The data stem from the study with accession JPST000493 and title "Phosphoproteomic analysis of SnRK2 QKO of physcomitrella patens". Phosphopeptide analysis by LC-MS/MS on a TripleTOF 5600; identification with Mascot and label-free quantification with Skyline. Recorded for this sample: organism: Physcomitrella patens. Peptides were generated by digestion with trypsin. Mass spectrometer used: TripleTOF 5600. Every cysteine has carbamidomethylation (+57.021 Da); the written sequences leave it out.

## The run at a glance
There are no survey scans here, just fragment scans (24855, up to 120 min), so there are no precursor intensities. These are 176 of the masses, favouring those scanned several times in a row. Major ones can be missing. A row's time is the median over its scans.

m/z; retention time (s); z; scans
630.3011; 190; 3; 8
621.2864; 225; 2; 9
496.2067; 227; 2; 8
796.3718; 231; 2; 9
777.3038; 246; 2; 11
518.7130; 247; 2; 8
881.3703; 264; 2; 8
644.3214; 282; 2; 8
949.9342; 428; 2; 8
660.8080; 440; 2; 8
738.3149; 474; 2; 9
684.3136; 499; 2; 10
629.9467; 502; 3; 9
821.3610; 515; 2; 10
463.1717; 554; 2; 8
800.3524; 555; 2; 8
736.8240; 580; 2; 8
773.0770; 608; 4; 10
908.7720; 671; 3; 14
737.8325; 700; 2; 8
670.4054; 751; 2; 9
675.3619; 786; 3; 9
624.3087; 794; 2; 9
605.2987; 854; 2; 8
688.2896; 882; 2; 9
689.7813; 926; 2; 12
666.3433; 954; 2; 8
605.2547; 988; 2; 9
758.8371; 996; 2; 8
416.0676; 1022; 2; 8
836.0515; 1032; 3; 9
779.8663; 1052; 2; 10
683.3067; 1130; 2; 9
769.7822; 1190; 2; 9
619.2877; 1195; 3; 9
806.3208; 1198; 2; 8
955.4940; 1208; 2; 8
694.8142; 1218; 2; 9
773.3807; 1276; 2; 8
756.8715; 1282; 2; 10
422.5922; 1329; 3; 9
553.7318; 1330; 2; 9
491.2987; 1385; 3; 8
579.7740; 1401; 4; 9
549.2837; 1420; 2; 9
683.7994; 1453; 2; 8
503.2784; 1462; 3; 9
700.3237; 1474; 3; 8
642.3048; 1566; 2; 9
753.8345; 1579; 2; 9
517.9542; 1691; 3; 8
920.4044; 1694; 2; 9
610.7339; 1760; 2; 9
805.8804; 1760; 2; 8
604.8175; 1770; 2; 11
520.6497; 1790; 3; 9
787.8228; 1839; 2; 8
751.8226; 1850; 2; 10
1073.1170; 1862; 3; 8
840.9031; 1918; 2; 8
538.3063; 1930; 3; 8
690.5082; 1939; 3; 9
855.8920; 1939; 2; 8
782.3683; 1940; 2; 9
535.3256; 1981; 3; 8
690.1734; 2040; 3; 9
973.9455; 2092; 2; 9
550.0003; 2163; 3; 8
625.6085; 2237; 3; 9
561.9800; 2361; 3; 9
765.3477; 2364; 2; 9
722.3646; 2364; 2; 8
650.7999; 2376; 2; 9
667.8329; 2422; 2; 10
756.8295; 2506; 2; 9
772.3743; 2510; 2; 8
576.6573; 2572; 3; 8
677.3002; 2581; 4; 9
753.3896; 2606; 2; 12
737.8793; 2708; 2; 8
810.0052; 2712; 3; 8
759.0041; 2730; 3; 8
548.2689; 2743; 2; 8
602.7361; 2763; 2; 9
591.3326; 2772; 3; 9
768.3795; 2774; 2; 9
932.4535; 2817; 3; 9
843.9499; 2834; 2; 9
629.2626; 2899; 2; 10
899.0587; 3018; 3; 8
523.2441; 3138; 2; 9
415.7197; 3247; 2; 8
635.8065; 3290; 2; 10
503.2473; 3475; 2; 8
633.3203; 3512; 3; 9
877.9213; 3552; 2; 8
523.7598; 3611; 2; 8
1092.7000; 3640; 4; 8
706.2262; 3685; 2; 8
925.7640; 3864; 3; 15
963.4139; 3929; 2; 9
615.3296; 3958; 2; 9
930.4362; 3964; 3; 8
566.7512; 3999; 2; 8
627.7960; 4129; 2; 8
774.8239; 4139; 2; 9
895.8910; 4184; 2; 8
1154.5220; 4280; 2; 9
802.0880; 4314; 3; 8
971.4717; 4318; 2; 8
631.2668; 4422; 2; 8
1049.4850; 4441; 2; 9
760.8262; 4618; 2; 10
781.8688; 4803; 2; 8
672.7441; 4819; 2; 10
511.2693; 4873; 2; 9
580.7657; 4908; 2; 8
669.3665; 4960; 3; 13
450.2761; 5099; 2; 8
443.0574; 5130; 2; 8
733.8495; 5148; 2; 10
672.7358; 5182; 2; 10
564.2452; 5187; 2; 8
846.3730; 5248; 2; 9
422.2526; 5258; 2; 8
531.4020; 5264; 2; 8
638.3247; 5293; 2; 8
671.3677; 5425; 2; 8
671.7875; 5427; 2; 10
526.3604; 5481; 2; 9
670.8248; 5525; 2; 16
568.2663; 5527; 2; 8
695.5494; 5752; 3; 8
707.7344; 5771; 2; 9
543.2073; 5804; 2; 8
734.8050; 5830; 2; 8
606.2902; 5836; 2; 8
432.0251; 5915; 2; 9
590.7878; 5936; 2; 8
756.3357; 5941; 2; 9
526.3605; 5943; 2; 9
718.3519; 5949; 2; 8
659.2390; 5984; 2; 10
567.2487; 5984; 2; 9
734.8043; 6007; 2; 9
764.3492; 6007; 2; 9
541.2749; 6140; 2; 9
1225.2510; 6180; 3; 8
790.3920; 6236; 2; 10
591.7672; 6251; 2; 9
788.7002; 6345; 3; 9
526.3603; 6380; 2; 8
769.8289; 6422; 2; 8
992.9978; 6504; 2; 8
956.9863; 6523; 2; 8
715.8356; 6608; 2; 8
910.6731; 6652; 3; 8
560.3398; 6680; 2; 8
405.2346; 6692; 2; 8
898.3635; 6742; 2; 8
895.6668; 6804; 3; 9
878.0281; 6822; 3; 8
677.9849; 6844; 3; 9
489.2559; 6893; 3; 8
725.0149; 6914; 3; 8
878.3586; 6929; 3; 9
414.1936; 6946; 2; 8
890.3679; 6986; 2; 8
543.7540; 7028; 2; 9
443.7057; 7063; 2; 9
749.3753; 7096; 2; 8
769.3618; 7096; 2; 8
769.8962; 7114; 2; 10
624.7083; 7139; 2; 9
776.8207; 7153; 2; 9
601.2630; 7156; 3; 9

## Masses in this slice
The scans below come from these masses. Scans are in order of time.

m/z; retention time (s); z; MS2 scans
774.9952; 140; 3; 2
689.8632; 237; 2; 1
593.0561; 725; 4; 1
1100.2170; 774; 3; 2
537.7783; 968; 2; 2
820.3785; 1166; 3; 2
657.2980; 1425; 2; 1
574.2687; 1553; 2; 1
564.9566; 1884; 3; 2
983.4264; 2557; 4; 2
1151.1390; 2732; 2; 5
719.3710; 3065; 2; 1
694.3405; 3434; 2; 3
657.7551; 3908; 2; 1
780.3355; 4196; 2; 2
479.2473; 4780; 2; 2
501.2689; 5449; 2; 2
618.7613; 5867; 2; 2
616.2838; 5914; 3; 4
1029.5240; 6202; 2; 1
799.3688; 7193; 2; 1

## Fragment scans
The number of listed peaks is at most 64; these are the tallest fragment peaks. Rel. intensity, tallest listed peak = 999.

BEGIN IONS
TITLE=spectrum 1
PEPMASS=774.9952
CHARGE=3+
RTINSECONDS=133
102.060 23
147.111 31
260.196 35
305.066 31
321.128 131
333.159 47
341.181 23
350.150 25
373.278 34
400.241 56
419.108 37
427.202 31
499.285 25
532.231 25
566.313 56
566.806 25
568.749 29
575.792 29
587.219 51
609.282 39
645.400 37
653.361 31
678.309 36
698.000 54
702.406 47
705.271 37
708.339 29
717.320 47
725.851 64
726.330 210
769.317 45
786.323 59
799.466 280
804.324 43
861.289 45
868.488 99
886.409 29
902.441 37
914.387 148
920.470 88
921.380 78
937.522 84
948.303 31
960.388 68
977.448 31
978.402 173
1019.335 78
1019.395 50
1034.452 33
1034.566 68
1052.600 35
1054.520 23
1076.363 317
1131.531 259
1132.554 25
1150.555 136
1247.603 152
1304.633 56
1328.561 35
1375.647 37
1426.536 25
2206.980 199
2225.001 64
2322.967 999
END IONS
Annotated peaks: parent at 2322.967, b10 at 1076.363, y9 at 799.466, b10-H3PO4 at 978.402, y13 at 1247.603, y12 at 1150.555, y10-H3PO4 at 868.488, b9-H3PO4 at 921.380, b9 at 1019.335, y9^2+ at 400.241, y14 at 1304.633, b11^2+ at 587.219, y8 at 702.406, parent-NH3^3+ at 769.317, b7 at 861.289, y7 at 645.400, y15 at 1375.647, y2 at 260.196, y3 at 373.278, y1 at 147.111, b8 at 948.303, y12-H2O at 1132.554, b14-H3PO4 at 1426.536
Potential peptides:
- S[+79.9663]SSSM[+15.9949]RESAGPPSS[+79.9663]PGGSGALLK (confidence 0.30)
- SS[+79.9663]SSM[+15.9949]RESAGPPSS[+79.9663]PGGSGALLK (confidence 0.20)
- SSS[+79.9663]SM[+15.9949]RESAGPPSS[+79.9663]PGGSGALLK (confidence 0.15)
- SSSS[+79.9663]M[+15.9949]RESAGPPSS[+79.9663]PGGSGALLK (confidence 0.15)
The site of the modification is ambiguous.

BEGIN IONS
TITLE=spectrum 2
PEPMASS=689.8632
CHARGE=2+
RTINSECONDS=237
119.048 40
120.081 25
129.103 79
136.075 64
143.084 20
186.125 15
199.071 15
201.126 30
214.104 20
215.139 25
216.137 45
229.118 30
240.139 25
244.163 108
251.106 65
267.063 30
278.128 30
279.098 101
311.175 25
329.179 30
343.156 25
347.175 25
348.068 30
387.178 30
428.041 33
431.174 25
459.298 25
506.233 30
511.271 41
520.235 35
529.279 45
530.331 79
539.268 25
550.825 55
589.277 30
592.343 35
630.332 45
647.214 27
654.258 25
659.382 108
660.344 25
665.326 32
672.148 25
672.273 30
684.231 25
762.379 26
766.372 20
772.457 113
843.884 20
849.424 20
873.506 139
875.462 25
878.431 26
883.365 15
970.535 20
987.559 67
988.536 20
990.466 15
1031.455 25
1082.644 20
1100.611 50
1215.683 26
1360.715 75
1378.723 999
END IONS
Annotated peaks: parent at 1378.723, y8 at 873.506, y7 at 772.457, y6 at 659.382, y2 at 244.163, b2 at 279.098, y1-H2O at 129.103, y5 at 530.331, y9 at 987.559, a2 at 251.106, imm(Y) at 136.075, y10^2+ at 550.825, y10 at 1100.611, b4 at 506.233, y4 at 459.298, y9-NH3 at 970.535
Potential peptides:
- YDLNTIEASKPK (confidence 0.99)

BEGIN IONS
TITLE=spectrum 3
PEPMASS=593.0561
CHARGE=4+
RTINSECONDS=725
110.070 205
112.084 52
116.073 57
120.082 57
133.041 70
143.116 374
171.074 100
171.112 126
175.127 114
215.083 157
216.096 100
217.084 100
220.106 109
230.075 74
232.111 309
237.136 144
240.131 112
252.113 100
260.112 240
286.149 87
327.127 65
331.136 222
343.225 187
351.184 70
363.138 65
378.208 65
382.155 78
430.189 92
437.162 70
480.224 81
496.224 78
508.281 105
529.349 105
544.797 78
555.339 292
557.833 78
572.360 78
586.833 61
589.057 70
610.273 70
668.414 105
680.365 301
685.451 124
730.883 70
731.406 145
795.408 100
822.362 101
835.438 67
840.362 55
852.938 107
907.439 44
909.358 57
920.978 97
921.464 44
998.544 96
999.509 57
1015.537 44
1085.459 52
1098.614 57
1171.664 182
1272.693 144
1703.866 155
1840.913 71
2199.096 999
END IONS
Annotated peaks: y20 at 2199.096, a2 at 143.116, y13^2+ at 680.365, y5-NH3 at 555.339, b3 at 331.136, imm(H) at 110.070, y6^2+ at 343.225, y11 at 1171.664, y16 at 1703.866, y12 at 1272.693, b2 at 171.112, y6 at 685.451, y9^2+ at 508.281, y6-NH3 at 668.414, int TN at 216.096, y15^2+ at 795.408, y9-NH3 at 998.544, int VTND at 430.189, y5 at 572.360, int ND at 230.075, y17 at 1840.913, imm(C(cam)) at 133.041, y14^2+ at 730.883
Potential peptides:
- AVCVVHNETSTGVTNDIGAIRR (confidence 0.99)

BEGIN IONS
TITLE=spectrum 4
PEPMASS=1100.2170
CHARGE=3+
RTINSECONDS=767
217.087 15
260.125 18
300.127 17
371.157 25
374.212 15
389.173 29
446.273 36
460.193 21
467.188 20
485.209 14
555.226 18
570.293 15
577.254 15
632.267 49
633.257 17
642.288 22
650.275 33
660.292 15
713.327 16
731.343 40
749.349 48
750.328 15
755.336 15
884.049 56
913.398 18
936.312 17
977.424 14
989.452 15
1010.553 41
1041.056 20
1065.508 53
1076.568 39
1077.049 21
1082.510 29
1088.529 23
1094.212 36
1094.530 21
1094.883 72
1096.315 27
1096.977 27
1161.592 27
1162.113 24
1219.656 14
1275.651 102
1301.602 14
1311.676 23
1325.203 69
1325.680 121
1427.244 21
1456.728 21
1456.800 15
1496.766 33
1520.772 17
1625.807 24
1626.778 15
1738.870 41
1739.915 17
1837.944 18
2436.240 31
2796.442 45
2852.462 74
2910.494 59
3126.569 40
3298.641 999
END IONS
Annotated peaks: parent at 3298.641, y24^2+ at 1275.651, y25^2+ at 1325.203, y28 at 2910.494, b7-H2O at 632.267, b8 at 749.349, y26 at 2796.442, y8 at 1010.553, y15 at 1738.870, b8-H2O at 731.343, y30 at 3126.569, y20^2+ at 1076.568, parent-H2O^3+ at 1094.212, b7 at 650.275, y13 at 1496.766, y23 at 2436.240, b4 at 389.173, y22^2+ at 1161.592, b4-H2O at 371.157, y14 at 1625.807, y11 at 1311.676, y27^2+ at 1427.244, parent-NH3^3+ at 1094.530, y19^2+ at 1041.056, b3 at 260.125, y16 at 1837.944, y4 at 570.293, b10 at 977.424, b6-H2O at 485.209, b14-H2O at 1301.602
Potential peptides:
- TASEGGFVNNAVATAAVLEANSVDINGRPYYK (confidence 0.99)

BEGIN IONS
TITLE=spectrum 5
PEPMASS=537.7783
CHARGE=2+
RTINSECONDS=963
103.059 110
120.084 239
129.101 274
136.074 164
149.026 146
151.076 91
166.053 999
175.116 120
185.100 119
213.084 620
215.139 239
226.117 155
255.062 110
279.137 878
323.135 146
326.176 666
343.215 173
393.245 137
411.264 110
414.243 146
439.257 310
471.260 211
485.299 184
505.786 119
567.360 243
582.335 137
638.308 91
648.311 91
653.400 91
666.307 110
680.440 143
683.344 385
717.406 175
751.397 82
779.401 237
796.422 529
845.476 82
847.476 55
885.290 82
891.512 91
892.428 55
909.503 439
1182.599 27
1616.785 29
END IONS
Annotated peaks: y1 at 166.053, y2 at 279.137, b7 at 796.422, b8 at 909.503, b6 at 683.344, int PDLI at 439.257, y2-CH4SO at 215.139, b7-NH3 at 779.401, y8-H2O^2+ at 471.260, y7-H2O^2+ at 414.243, b6-NH3 at 666.307, y7 at 845.476
Potential peptides:
- DNKPDLILM[+15.9949] (confidence 0.98)

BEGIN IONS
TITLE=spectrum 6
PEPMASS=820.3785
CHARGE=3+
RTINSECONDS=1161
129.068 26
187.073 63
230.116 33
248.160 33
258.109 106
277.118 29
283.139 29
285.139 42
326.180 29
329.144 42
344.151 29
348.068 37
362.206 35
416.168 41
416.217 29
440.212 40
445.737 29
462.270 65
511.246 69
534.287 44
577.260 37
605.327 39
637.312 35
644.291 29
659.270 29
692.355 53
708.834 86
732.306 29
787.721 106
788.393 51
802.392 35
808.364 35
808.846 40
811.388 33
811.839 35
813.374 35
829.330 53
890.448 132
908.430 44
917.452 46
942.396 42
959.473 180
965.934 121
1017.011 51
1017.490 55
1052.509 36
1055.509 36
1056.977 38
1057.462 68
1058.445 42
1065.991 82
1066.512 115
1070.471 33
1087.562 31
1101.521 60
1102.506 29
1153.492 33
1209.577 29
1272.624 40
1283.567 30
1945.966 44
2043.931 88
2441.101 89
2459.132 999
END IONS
Annotated peaks: parent at 2459.132, y10-H3PO4 at 959.473, y9 at 890.448, y18^2+ at 965.934, parent-H3PO4^3+ at 787.721, b3 at 258.109, y19 at 2043.931, y20^2+ at 1065.991, b6-H2O at 511.246, y10 at 1057.462, int GE at 187.073, y21^2+ at 1101.521, y7 at 692.355, y20-H3PO4^2+ at 1017.011, y17^2+ at 908.430, y19-H3PO4 at 1945.966, y5 at 534.287, b4 at 329.144, y6 at 605.327, y20-H2O^2+ at 1056.977, y21-H3PO4^2+ at 1052.509, y3 at 362.206, y15^2+ at 808.364, a3 at 230.116, y2 at 248.160, b11-H2O at 1070.471, y11-H3PO4 at 1087.562, b7 at 644.291, y4-NH3 at 416.217, y9^2+ at 445.737, b2 at 129.068
Potential peptides:
- AGEASLDSLDEVSKS[+79.9663]PTSATANTK (confidence 0.98)

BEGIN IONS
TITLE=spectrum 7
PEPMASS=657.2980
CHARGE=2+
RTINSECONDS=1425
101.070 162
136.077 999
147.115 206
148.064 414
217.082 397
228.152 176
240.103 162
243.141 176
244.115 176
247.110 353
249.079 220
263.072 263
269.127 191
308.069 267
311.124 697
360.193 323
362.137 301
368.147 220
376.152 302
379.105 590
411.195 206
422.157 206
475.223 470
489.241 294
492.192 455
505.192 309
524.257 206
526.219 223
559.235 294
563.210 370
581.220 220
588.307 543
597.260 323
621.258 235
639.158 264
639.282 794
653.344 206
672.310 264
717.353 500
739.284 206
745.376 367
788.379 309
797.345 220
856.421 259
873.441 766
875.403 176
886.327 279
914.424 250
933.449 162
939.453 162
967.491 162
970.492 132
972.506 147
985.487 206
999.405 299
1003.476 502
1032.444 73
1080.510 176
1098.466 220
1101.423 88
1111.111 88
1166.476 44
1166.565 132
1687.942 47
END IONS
Annotated peaks: imm(Y) at 136.077, y2 at 311.124, b5 at 588.307, b9 at 1003.476, b6 at 717.353, b4 at 475.223, b3 at 360.193, y5 at 597.260, b7 at 788.379, int M[+15.9949]DL at 376.152, int VM[+15.9949]D at 362.137, y4 at 526.219, y3-NH3 at 422.157, b8 at 875.403, imm(Q) at 101.070, y9 at 1101.423
Potential peptides:
- LVM[+15.9949]DLEASQYE (confidence 0.99)

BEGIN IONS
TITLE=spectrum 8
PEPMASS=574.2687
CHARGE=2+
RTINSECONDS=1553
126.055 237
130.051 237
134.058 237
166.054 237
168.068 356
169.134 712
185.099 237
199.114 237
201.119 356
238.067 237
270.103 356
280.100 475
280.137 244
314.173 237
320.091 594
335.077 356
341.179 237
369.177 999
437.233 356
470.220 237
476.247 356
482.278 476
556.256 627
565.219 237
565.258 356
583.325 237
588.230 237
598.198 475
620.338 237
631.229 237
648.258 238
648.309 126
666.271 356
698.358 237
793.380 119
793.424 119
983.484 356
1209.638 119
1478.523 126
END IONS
Annotated peaks: b4 at 369.177, y3-NH3 at 320.091, y2 at 280.100, parent-H2O^2+ at 565.258, y6 at 666.271, y6-H2O at 648.258, y1 at 166.054, a4 at 341.179, y5 at 565.219, b8-H2O at 793.424
Potential peptides:
- DGPVITDLGNM[+15.9949] (confidence 0.99)

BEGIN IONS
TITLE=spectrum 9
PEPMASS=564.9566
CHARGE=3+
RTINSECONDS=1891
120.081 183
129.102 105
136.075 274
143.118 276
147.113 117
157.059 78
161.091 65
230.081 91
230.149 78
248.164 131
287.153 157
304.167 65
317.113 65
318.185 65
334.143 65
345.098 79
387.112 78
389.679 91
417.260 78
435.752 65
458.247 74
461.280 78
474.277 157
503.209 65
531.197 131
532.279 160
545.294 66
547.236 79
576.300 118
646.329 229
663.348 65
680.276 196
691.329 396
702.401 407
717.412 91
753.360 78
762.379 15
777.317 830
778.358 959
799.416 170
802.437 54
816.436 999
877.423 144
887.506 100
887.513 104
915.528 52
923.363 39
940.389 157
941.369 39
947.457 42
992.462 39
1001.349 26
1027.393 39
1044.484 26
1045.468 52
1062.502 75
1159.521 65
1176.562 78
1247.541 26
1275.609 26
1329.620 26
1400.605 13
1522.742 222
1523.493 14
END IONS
Annotated peaks: b7 at 816.436, y7 at 778.358, b6 at 702.401, y6 at 691.329, a2 at 143.118, y13 at 1522.742, imm(F) at 120.081, b7-NH3 at 799.416, b4 at 474.277, y8 at 877.423, y2 at 248.164, y5 at 576.300, y1 at 147.113, y1-H2O at 129.102, y7^2+ at 389.679, y13-NH3^2+ at 753.360, y2-H2O at 230.149, int IFR at 417.260, y4 at 461.280, b8^2+ at 458.247, b3 at 318.185, b12-NH3 at 1329.620
Potential peptides:
- GIFRLDNVSDDNVTK (confidence 0.99)

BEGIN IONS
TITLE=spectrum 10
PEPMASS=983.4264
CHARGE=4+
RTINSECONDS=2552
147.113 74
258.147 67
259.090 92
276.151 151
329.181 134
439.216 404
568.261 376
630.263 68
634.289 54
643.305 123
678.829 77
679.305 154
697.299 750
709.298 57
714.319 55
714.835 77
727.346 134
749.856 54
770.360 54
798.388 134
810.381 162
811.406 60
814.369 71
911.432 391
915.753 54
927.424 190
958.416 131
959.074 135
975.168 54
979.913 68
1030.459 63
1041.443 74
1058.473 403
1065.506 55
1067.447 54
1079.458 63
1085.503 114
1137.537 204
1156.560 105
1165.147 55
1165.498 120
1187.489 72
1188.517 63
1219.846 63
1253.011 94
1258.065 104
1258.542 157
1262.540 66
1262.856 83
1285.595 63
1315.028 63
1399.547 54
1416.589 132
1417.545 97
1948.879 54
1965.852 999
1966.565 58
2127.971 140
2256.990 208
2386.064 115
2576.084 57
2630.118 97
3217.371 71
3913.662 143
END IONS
Annotated peaks: y5 at 697.299, y3 at 439.216, y8 at 1058.473, y7 at 911.432, y4 at 568.261, b22 at 2256.990, b9 at 927.424, y6 at 810.381, y5-H2O at 679.305, y2 at 276.151, b21 at 2127.971, b3 at 329.181, b8 at 798.388, y11 at 1416.589, b27^3+ at 958.416, b13^2+ at 643.305, b23 at 2386.064, b11 at 1085.503, b12 at 1156.560, b24^2+ at 1258.065, b25 at 2630.118, b14^2+ at 678.829, y1 at 147.113, y8-NH3 at 1041.443, b17^2+ at 814.369, b30-NH3 at 3217.371, y2-H2O at 258.147, b13 at 1285.595, y22-NH3^2+ at 1315.028, y11-NH3 at 1399.547, b13-H2O^2+ at 634.289, b16^2+ at 749.856
Potential peptides:
- KAEPETAAEGTAEAAAENKEEEEEDNEM[+15.9949]TLEEYEK (confidence 0.99)

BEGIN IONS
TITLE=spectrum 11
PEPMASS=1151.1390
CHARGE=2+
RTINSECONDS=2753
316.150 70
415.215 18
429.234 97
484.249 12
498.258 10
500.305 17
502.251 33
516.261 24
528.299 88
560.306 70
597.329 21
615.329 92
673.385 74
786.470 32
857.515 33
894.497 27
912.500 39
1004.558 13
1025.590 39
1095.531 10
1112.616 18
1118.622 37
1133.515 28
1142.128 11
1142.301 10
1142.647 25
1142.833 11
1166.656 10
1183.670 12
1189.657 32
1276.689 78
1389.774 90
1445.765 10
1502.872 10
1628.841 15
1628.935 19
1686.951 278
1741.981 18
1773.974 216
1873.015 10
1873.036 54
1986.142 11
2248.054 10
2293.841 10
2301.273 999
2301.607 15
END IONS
Annotated peaks: parent at 2301.273, y16 at 1686.951, y17 at 1773.974, b4 at 429.234, b6 at 615.329, y13 at 1389.774, b5 at 528.299, y12 at 1276.689, y6 at 673.385, b3 at 316.150, y5 at 560.306, y18 at 1873.036, b9 at 912.500, b10 at 1025.590, y10 at 1118.622, y8 at 857.515, y7 at 786.470, y11 at 1189.657, b9-H2O at 894.497, parent-NH3^2+ at 1142.647, b6-H2O at 597.329, b11 at 1112.616, b17 at 1741.981, a5 at 500.305, y9 at 1004.558, b12 at 1183.670, parent-H2O^2+ at 1142.128, y19 at 1986.142, y14 at 1502.872
Potential peptides:
- SDIIVSPSILSANFAILGDQIK (confidence 0.99)

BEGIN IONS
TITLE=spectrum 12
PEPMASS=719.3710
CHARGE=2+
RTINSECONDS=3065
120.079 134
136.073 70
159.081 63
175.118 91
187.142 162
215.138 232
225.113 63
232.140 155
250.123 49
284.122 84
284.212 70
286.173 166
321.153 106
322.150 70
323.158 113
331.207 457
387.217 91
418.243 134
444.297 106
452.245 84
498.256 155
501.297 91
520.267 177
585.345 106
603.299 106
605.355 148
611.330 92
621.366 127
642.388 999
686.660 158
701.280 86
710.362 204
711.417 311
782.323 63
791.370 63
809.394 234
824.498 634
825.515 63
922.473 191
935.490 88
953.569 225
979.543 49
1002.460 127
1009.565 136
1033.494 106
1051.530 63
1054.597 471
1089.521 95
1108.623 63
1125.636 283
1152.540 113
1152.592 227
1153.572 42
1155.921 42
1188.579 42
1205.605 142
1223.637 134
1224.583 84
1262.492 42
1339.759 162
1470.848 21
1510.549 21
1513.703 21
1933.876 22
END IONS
Annotated peaks: y6 at 642.388, y8-H3PO4 at 824.498, y10-H3PO4 at 1054.597, y3 at 331.207, y7-H3PO4 at 711.417, y11-H3PO4 at 1125.636, y7 at 809.394, b2 at 215.138, parent-H2O^2+ at 710.362, y8 at 922.473, b3 at 286.173, a2 at 187.142, y2 at 232.140, b5-H2O at 498.256, y11-H2O at 1205.605, b10-H3PO4 at 1009.565, y4 at 444.297, y11-H2O^2+ at 603.299, y9-H2O at 1033.494, b10-H2O at 1089.521, b6-H2O at 611.330, y1 at 175.118, b4 at 387.217, y7-H2O at 791.370, y9 at 1051.530, b11-H3PO4 at 1108.623, b11-H2O at 1188.579
Potential peptides:
- TLATELS[+79.9663]PTIVGR (confidence 0.99)

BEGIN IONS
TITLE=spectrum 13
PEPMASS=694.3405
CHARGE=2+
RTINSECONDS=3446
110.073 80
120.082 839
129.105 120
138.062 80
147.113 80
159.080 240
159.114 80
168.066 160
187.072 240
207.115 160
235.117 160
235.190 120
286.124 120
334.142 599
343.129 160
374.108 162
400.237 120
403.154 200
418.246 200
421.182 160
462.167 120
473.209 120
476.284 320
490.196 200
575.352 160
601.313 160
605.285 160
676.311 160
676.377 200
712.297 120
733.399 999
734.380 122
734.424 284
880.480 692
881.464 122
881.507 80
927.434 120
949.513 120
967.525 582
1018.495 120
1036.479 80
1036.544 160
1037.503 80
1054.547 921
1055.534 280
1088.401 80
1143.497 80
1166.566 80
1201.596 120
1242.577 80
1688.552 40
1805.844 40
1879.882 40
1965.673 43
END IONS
Annotated peaks: y7 at 733.399, y10 at 1054.547, imm(F) at 120.082, y8 at 880.480, b3 at 334.142, y9 at 967.525, b2 at 187.072, b4-H2O at 403.154, b5-H2O at 490.196, y6 at 676.377, y11^2+ at 601.313, y10-H2O at 1036.544, y1-H2O at 129.105, b7 at 712.297, y9-H2O at 949.513, y11 at 1201.596, y1 at 147.113, y10-NH3 at 1037.503
Potential peptides:
- DAFSSFGTVTEVK (confidence 0.99)

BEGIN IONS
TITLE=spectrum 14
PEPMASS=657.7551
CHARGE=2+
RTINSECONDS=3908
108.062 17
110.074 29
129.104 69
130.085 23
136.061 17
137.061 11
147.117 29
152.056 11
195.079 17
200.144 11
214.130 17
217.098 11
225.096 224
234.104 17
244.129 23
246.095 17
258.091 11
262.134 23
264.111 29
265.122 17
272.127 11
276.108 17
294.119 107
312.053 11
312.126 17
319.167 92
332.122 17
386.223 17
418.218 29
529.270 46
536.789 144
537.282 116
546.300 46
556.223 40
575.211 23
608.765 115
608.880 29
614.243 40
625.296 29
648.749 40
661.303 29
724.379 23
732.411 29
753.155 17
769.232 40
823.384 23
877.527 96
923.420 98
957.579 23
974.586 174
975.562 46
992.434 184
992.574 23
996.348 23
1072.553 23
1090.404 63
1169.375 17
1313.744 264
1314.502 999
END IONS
Annotated peaks: parent at 1314.502, b2 at 225.096, y9-H3PO4 at 992.434, parent-H3PO4^2+ at 608.765, b3-H3PO4 at 294.119, y8 at 923.420, y3 at 319.167, y1-H2O at 129.104, y9 at 1090.404, y5-NH3 at 529.270, y5 at 546.300, b5-H3PO4 at 556.223, y10^2+ at 614.243, parent-H2O^2+ at 648.749, b6 at 769.232, imm(H) at 110.074, y6 at 661.303, y1-NH3 at 130.085, y2-H2O at 244.129, b8 at 996.348, int VGD at 272.127
Potential peptides:
- SHS[+79.9663]FDDQVGDK (confidence 0.99)

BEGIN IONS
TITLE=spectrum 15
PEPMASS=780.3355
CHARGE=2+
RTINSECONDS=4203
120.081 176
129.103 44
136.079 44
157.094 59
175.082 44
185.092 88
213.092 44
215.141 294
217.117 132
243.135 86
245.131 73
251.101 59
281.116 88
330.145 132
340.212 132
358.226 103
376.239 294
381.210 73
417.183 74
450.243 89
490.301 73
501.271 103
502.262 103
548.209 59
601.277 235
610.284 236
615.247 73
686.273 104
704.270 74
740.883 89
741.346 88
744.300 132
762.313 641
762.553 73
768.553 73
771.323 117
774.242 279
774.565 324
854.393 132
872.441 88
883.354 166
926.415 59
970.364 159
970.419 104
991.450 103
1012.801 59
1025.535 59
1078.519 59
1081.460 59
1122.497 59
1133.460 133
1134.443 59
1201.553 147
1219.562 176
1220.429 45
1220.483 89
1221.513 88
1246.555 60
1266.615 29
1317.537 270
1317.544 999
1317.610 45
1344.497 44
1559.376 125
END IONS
Annotated peaks: a2 at 215.141, y11 at 1317.537, y11-H3PO4^2+ at 610.284, imm(F) at 120.081, y11-H3PO4 at 1219.562, y7 at 883.354, y9 at 1133.460, y2-NH3 at 217.117, parent-H2O^2+ at 771.323, y10 at 1220.483, y4-H3PO4 at 450.243, b2 at 243.135, y3 at 381.210, y4 at 548.209, y10-H3PO4 at 1122.497, y1-H2O at 129.103
Potential peptides:
- EIPSYSSFTS[+79.9663]FSK (confidence 0.65)
- EIPSYSSFTSFS[+79.9663]K (confidence 0.15)
- EIPSYSS[+79.9663]FTSFSK (confidence 0.10)
The site of the modification is ambiguous.

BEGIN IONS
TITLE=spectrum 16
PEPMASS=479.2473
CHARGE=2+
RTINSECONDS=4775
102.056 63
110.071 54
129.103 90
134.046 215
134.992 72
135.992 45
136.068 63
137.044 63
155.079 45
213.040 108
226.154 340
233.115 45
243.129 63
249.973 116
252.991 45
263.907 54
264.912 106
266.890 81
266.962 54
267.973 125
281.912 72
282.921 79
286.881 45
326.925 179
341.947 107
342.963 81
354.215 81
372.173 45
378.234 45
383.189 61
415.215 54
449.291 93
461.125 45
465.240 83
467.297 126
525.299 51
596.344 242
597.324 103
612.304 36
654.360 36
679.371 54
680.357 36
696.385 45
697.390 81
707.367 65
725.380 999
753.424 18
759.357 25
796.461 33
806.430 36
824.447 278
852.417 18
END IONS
Annotated peaks: b7 at 725.380, int PK at 226.154, b8 at 824.447, b6 at 596.344, y1 at 134.046, b5 at 467.297, int PKIEE at 597.324, b5-H2O at 449.291, b4 at 354.215, a7 at 697.390, b7-H2O at 707.367, imm(E) at 102.056, y7^2+ at 415.215, y2 at 233.115, b8-H2O at 806.430, a8 at 796.461
Potential peptides:
- AGPKIEEVD (confidence 0.99)

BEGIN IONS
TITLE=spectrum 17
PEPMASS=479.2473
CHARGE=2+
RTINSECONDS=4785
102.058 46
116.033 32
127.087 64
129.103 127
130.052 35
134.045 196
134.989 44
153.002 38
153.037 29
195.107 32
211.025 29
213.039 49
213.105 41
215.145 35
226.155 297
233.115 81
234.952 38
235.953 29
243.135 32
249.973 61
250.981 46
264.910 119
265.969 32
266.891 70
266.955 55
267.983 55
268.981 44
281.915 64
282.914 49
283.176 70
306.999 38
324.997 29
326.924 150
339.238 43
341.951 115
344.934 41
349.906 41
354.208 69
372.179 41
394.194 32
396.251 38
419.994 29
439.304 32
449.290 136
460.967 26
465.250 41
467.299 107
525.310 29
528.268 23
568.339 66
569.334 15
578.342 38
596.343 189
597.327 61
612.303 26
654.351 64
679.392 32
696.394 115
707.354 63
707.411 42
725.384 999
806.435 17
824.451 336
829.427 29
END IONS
Same precursor as scan 16 and at about the same time. Shared peaks include scan 16's b4, b5, b6, b7, b8, y1 and y2.
Annotated peaks: b7 at 725.384, b8 at 824.451, int PK at 226.155, y1 at 134.045, b6 at 596.343, b5-H2O at 449.290, int PKIEEV at 696.394, b5 at 467.299, y2 at 233.115, int GPK at 283.176, b4 at 354.208, int PKIEE at 597.327, int PKI at 339.238, int IEE at 372.179, a5 at 439.304, int IE at 243.135, y1-H2O at 116.033, y7 at 829.427, b8-H2O at 806.435
Potential peptides:
- AGPKIEEVD (confidence 0.99)

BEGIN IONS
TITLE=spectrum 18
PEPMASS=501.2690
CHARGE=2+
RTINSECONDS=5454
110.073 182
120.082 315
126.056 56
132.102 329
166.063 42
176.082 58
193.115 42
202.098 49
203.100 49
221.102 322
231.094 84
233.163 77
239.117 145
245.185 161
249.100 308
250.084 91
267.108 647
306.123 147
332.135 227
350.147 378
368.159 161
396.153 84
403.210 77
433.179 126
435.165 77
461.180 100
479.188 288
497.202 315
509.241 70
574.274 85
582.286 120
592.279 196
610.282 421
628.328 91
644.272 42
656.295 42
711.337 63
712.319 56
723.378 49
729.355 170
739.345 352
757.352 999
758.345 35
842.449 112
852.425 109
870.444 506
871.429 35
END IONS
Annotated peaks: none
Potential peptides: unknown

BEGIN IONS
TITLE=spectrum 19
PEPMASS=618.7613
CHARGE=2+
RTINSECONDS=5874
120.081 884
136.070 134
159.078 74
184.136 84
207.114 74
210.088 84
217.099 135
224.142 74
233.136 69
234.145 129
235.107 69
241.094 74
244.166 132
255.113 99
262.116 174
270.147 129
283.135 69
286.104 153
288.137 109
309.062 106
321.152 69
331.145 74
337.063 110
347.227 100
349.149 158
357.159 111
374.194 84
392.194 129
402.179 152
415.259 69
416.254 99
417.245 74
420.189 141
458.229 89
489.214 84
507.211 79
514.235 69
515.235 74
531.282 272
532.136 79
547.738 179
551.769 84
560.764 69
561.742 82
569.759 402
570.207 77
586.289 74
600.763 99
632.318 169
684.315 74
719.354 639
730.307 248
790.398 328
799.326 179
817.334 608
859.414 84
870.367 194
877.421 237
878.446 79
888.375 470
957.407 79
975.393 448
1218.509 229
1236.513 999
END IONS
Annotated peaks: parent at 1236.513, imm(F) at 120.081, y7-H3PO4 at 719.354, y7 at 817.334, y8 at 888.375, y9 at 975.393, y8-H3PO4 at 790.398, y5-H3PO4 at 531.282, y6 at 730.307, y9-H3PO4 at 877.421, y8-H2O at 870.367, y7-H2O at 799.326, b3 at 262.116, y6-H3PO4 at 632.318, b4 at 349.149, b5-H2O at 402.179, b5 at 420.189, int FS-H2O at 217.099, y2 at 234.145, a5 at 392.194, y3 at 347.227, y4-H3PO4 at 416.254, b6-H2O at 489.214, y10^2+ at 561.742, b6 at 507.211, y9-H2O at 957.407, int SA at 159.078, int FS-CO at 207.114, b4-H2O at 331.145, int FS at 235.107, y4 at 514.235
Potential peptides:
- GGFSASTDS[+79.9663]LSK (confidence 0.95)

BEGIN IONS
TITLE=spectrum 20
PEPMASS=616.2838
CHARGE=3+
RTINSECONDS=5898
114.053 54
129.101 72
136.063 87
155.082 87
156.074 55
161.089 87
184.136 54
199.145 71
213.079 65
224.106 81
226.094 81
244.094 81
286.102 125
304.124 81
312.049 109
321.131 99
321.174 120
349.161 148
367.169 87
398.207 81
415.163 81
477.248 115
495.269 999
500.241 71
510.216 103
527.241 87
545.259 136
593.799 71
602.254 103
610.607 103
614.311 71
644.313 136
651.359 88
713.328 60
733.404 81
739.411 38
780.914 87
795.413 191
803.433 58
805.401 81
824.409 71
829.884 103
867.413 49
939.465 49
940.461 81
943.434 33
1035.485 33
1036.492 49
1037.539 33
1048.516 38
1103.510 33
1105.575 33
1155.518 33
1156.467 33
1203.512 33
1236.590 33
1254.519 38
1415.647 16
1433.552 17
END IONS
Annotated peaks: y5 at 495.269, y9 at 795.413, int PGGH at 349.161, b5 at 545.259, b6 at 644.313, b3-H2O at 286.102, y13^2+ at 602.254, parent-NH3^3+ at 610.607, y17^2+ at 829.884, y7 at 651.359, int PG at 155.082, a2 at 161.089, b5-H2O at 527.241, int DQ at 244.094, y9^2+ at 398.207, y1-H2O at 129.101, y18-H3PO4^2+ at 824.409, b9-H3PO4 at 867.413, y11 at 939.465, b13-H3PO4 at 1155.518, y13 at 1203.512, y15 at 1415.647
Potential peptides:
- TSDQLVS[+79.9663]PGSGSGVPGGHK (confidence 0.95)
- TSDQLVSPGS[+79.9663]GSGVPGGHK (confidence 0.05)
The site of the modification is ambiguous.

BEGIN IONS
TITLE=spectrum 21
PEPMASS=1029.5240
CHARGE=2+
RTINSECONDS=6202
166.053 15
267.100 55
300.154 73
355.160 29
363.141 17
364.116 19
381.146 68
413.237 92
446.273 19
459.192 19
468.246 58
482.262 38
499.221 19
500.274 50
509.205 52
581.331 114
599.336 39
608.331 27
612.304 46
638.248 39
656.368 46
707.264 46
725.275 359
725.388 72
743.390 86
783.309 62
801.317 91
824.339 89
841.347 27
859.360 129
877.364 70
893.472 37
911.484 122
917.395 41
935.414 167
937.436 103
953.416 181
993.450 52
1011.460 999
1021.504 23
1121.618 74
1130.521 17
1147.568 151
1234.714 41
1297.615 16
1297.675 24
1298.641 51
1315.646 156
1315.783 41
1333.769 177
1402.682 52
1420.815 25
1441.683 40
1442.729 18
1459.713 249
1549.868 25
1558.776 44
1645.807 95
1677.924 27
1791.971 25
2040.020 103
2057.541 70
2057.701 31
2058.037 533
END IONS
Annotated peaks: parent at 2058.037, y7 at 725.275, y15 at 1459.713, b14 at 1333.769, y13 at 1315.646, y11 at 1147.568, b10 at 911.484, b6-H2O at 581.331, y9 at 937.436, y17 at 1645.807, b4 at 413.237, y8 at 824.339, b8 at 743.390, b12 at 1121.618, b3 at 300.154, b8-H2O at 725.388, y3 at 381.146, y2 at 267.100, y5 at 509.205, y14 at 1402.682, y13-NH3 at 1298.641, b5 at 500.274, b7 at 656.368, y7-H2O at 707.264, y16 at 1558.776, b14-H2O at 1315.783, b13 at 1234.714, y15-H2O at 1441.683, b6 at 599.336, y6 at 638.248, b5-H2O at 482.262, b10-H2O at 893.472, b18 at 1677.924, b15 at 1420.815, b16 at 1549.868, b19 at 1791.971, y3-NH3 at 364.116, y11-NH3 at 1130.521, y1 at 166.053
Potential peptides:
- DAILSVGSPAPILVSEGANTM[+15.9949] (confidence 0.99)

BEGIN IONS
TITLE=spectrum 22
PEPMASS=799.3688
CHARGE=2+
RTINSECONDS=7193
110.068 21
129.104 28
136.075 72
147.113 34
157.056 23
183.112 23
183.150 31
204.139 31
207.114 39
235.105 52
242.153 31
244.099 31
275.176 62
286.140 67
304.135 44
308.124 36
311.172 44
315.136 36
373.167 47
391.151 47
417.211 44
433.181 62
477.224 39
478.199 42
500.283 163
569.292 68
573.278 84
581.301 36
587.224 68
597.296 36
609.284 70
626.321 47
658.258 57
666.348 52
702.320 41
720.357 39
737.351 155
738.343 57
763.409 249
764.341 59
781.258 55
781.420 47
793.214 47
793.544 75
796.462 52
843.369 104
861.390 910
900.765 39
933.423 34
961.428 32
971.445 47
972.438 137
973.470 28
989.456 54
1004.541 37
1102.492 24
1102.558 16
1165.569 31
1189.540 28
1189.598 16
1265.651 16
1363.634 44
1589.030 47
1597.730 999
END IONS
Annotated peaks: parent at 1597.730, y9 at 861.390, y9-H3PO4 at 763.409, y6 at 500.283, b7 at 737.351, y10-NH3 at 972.438, y9-H2O at 843.369, imm(Y) at 136.075, b6 at 609.284, int PPS[+79.9663]PGA at 587.224, y3 at 275.176, y8 at 764.341, y10 at 989.456, b2 at 235.105, y8-H3PO4 at 666.348, y10-H2O at 971.445, b3-H2O at 304.135, y14 at 1363.634, b5-H2O at 478.199, a2 at 207.114, y11-H3PO4 at 1004.541, y1 at 147.113, int LQ at 242.153, y1-H2O at 129.104, y12 at 1189.540, y14-H3PO4 at 1265.651
Potential peptides:
- AYSSSLQPPS[+79.9663]PGAAGK (confidence 0.99)

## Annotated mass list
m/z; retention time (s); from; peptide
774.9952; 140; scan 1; S[+79.9663]SSSM[+15.9949]RESAGPPSS[+79.9663]PGGSGALLK (site uncertain)
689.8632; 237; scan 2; YDLNTIEASKPK
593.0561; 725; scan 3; AVCVVHNETSTGVTNDIGAIRR
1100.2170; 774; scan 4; TASEGGFVNNAVATAAVLEANSVDINGRPYYK
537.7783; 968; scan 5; DNKPDLILM[+15.9949]
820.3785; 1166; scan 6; AGEASLDSLDEVSKS[+79.9663]PTSATANTK
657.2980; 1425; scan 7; LVM[+15.9949]DLEASQYE
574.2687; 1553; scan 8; DGPVITDLGNM[+15.9949]
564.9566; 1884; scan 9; GIFRLDNVSDDNVTK
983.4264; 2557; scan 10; KAEPETAAEGTAEAAAENKEEEEEDNEM[+15.9949]TLEEYEK
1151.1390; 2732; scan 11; SDIIVSPSILSANFAILGDQIK
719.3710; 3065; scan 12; TLATELS[+79.9663]PTIVGR
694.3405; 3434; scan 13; DAFSSFGTVTEVK
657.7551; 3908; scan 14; SHS[+79.9663]FDDQVGDK
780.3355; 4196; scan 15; EIPSYSSFTS[+79.9663]FSK (site uncertain)
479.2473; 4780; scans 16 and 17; AGPKIEEVD
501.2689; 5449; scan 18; no label
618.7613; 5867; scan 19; GGFSASTDS[+79.9663]LSK
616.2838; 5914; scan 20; TSDQLVS[+79.9663]PGSGSGVPGGHK (site uncertain)
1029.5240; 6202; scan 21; DAILSVGSPAPILVSEGANTM[+15.9949]
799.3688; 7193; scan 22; AYSSSLQPPS[+79.9663]PGAAGK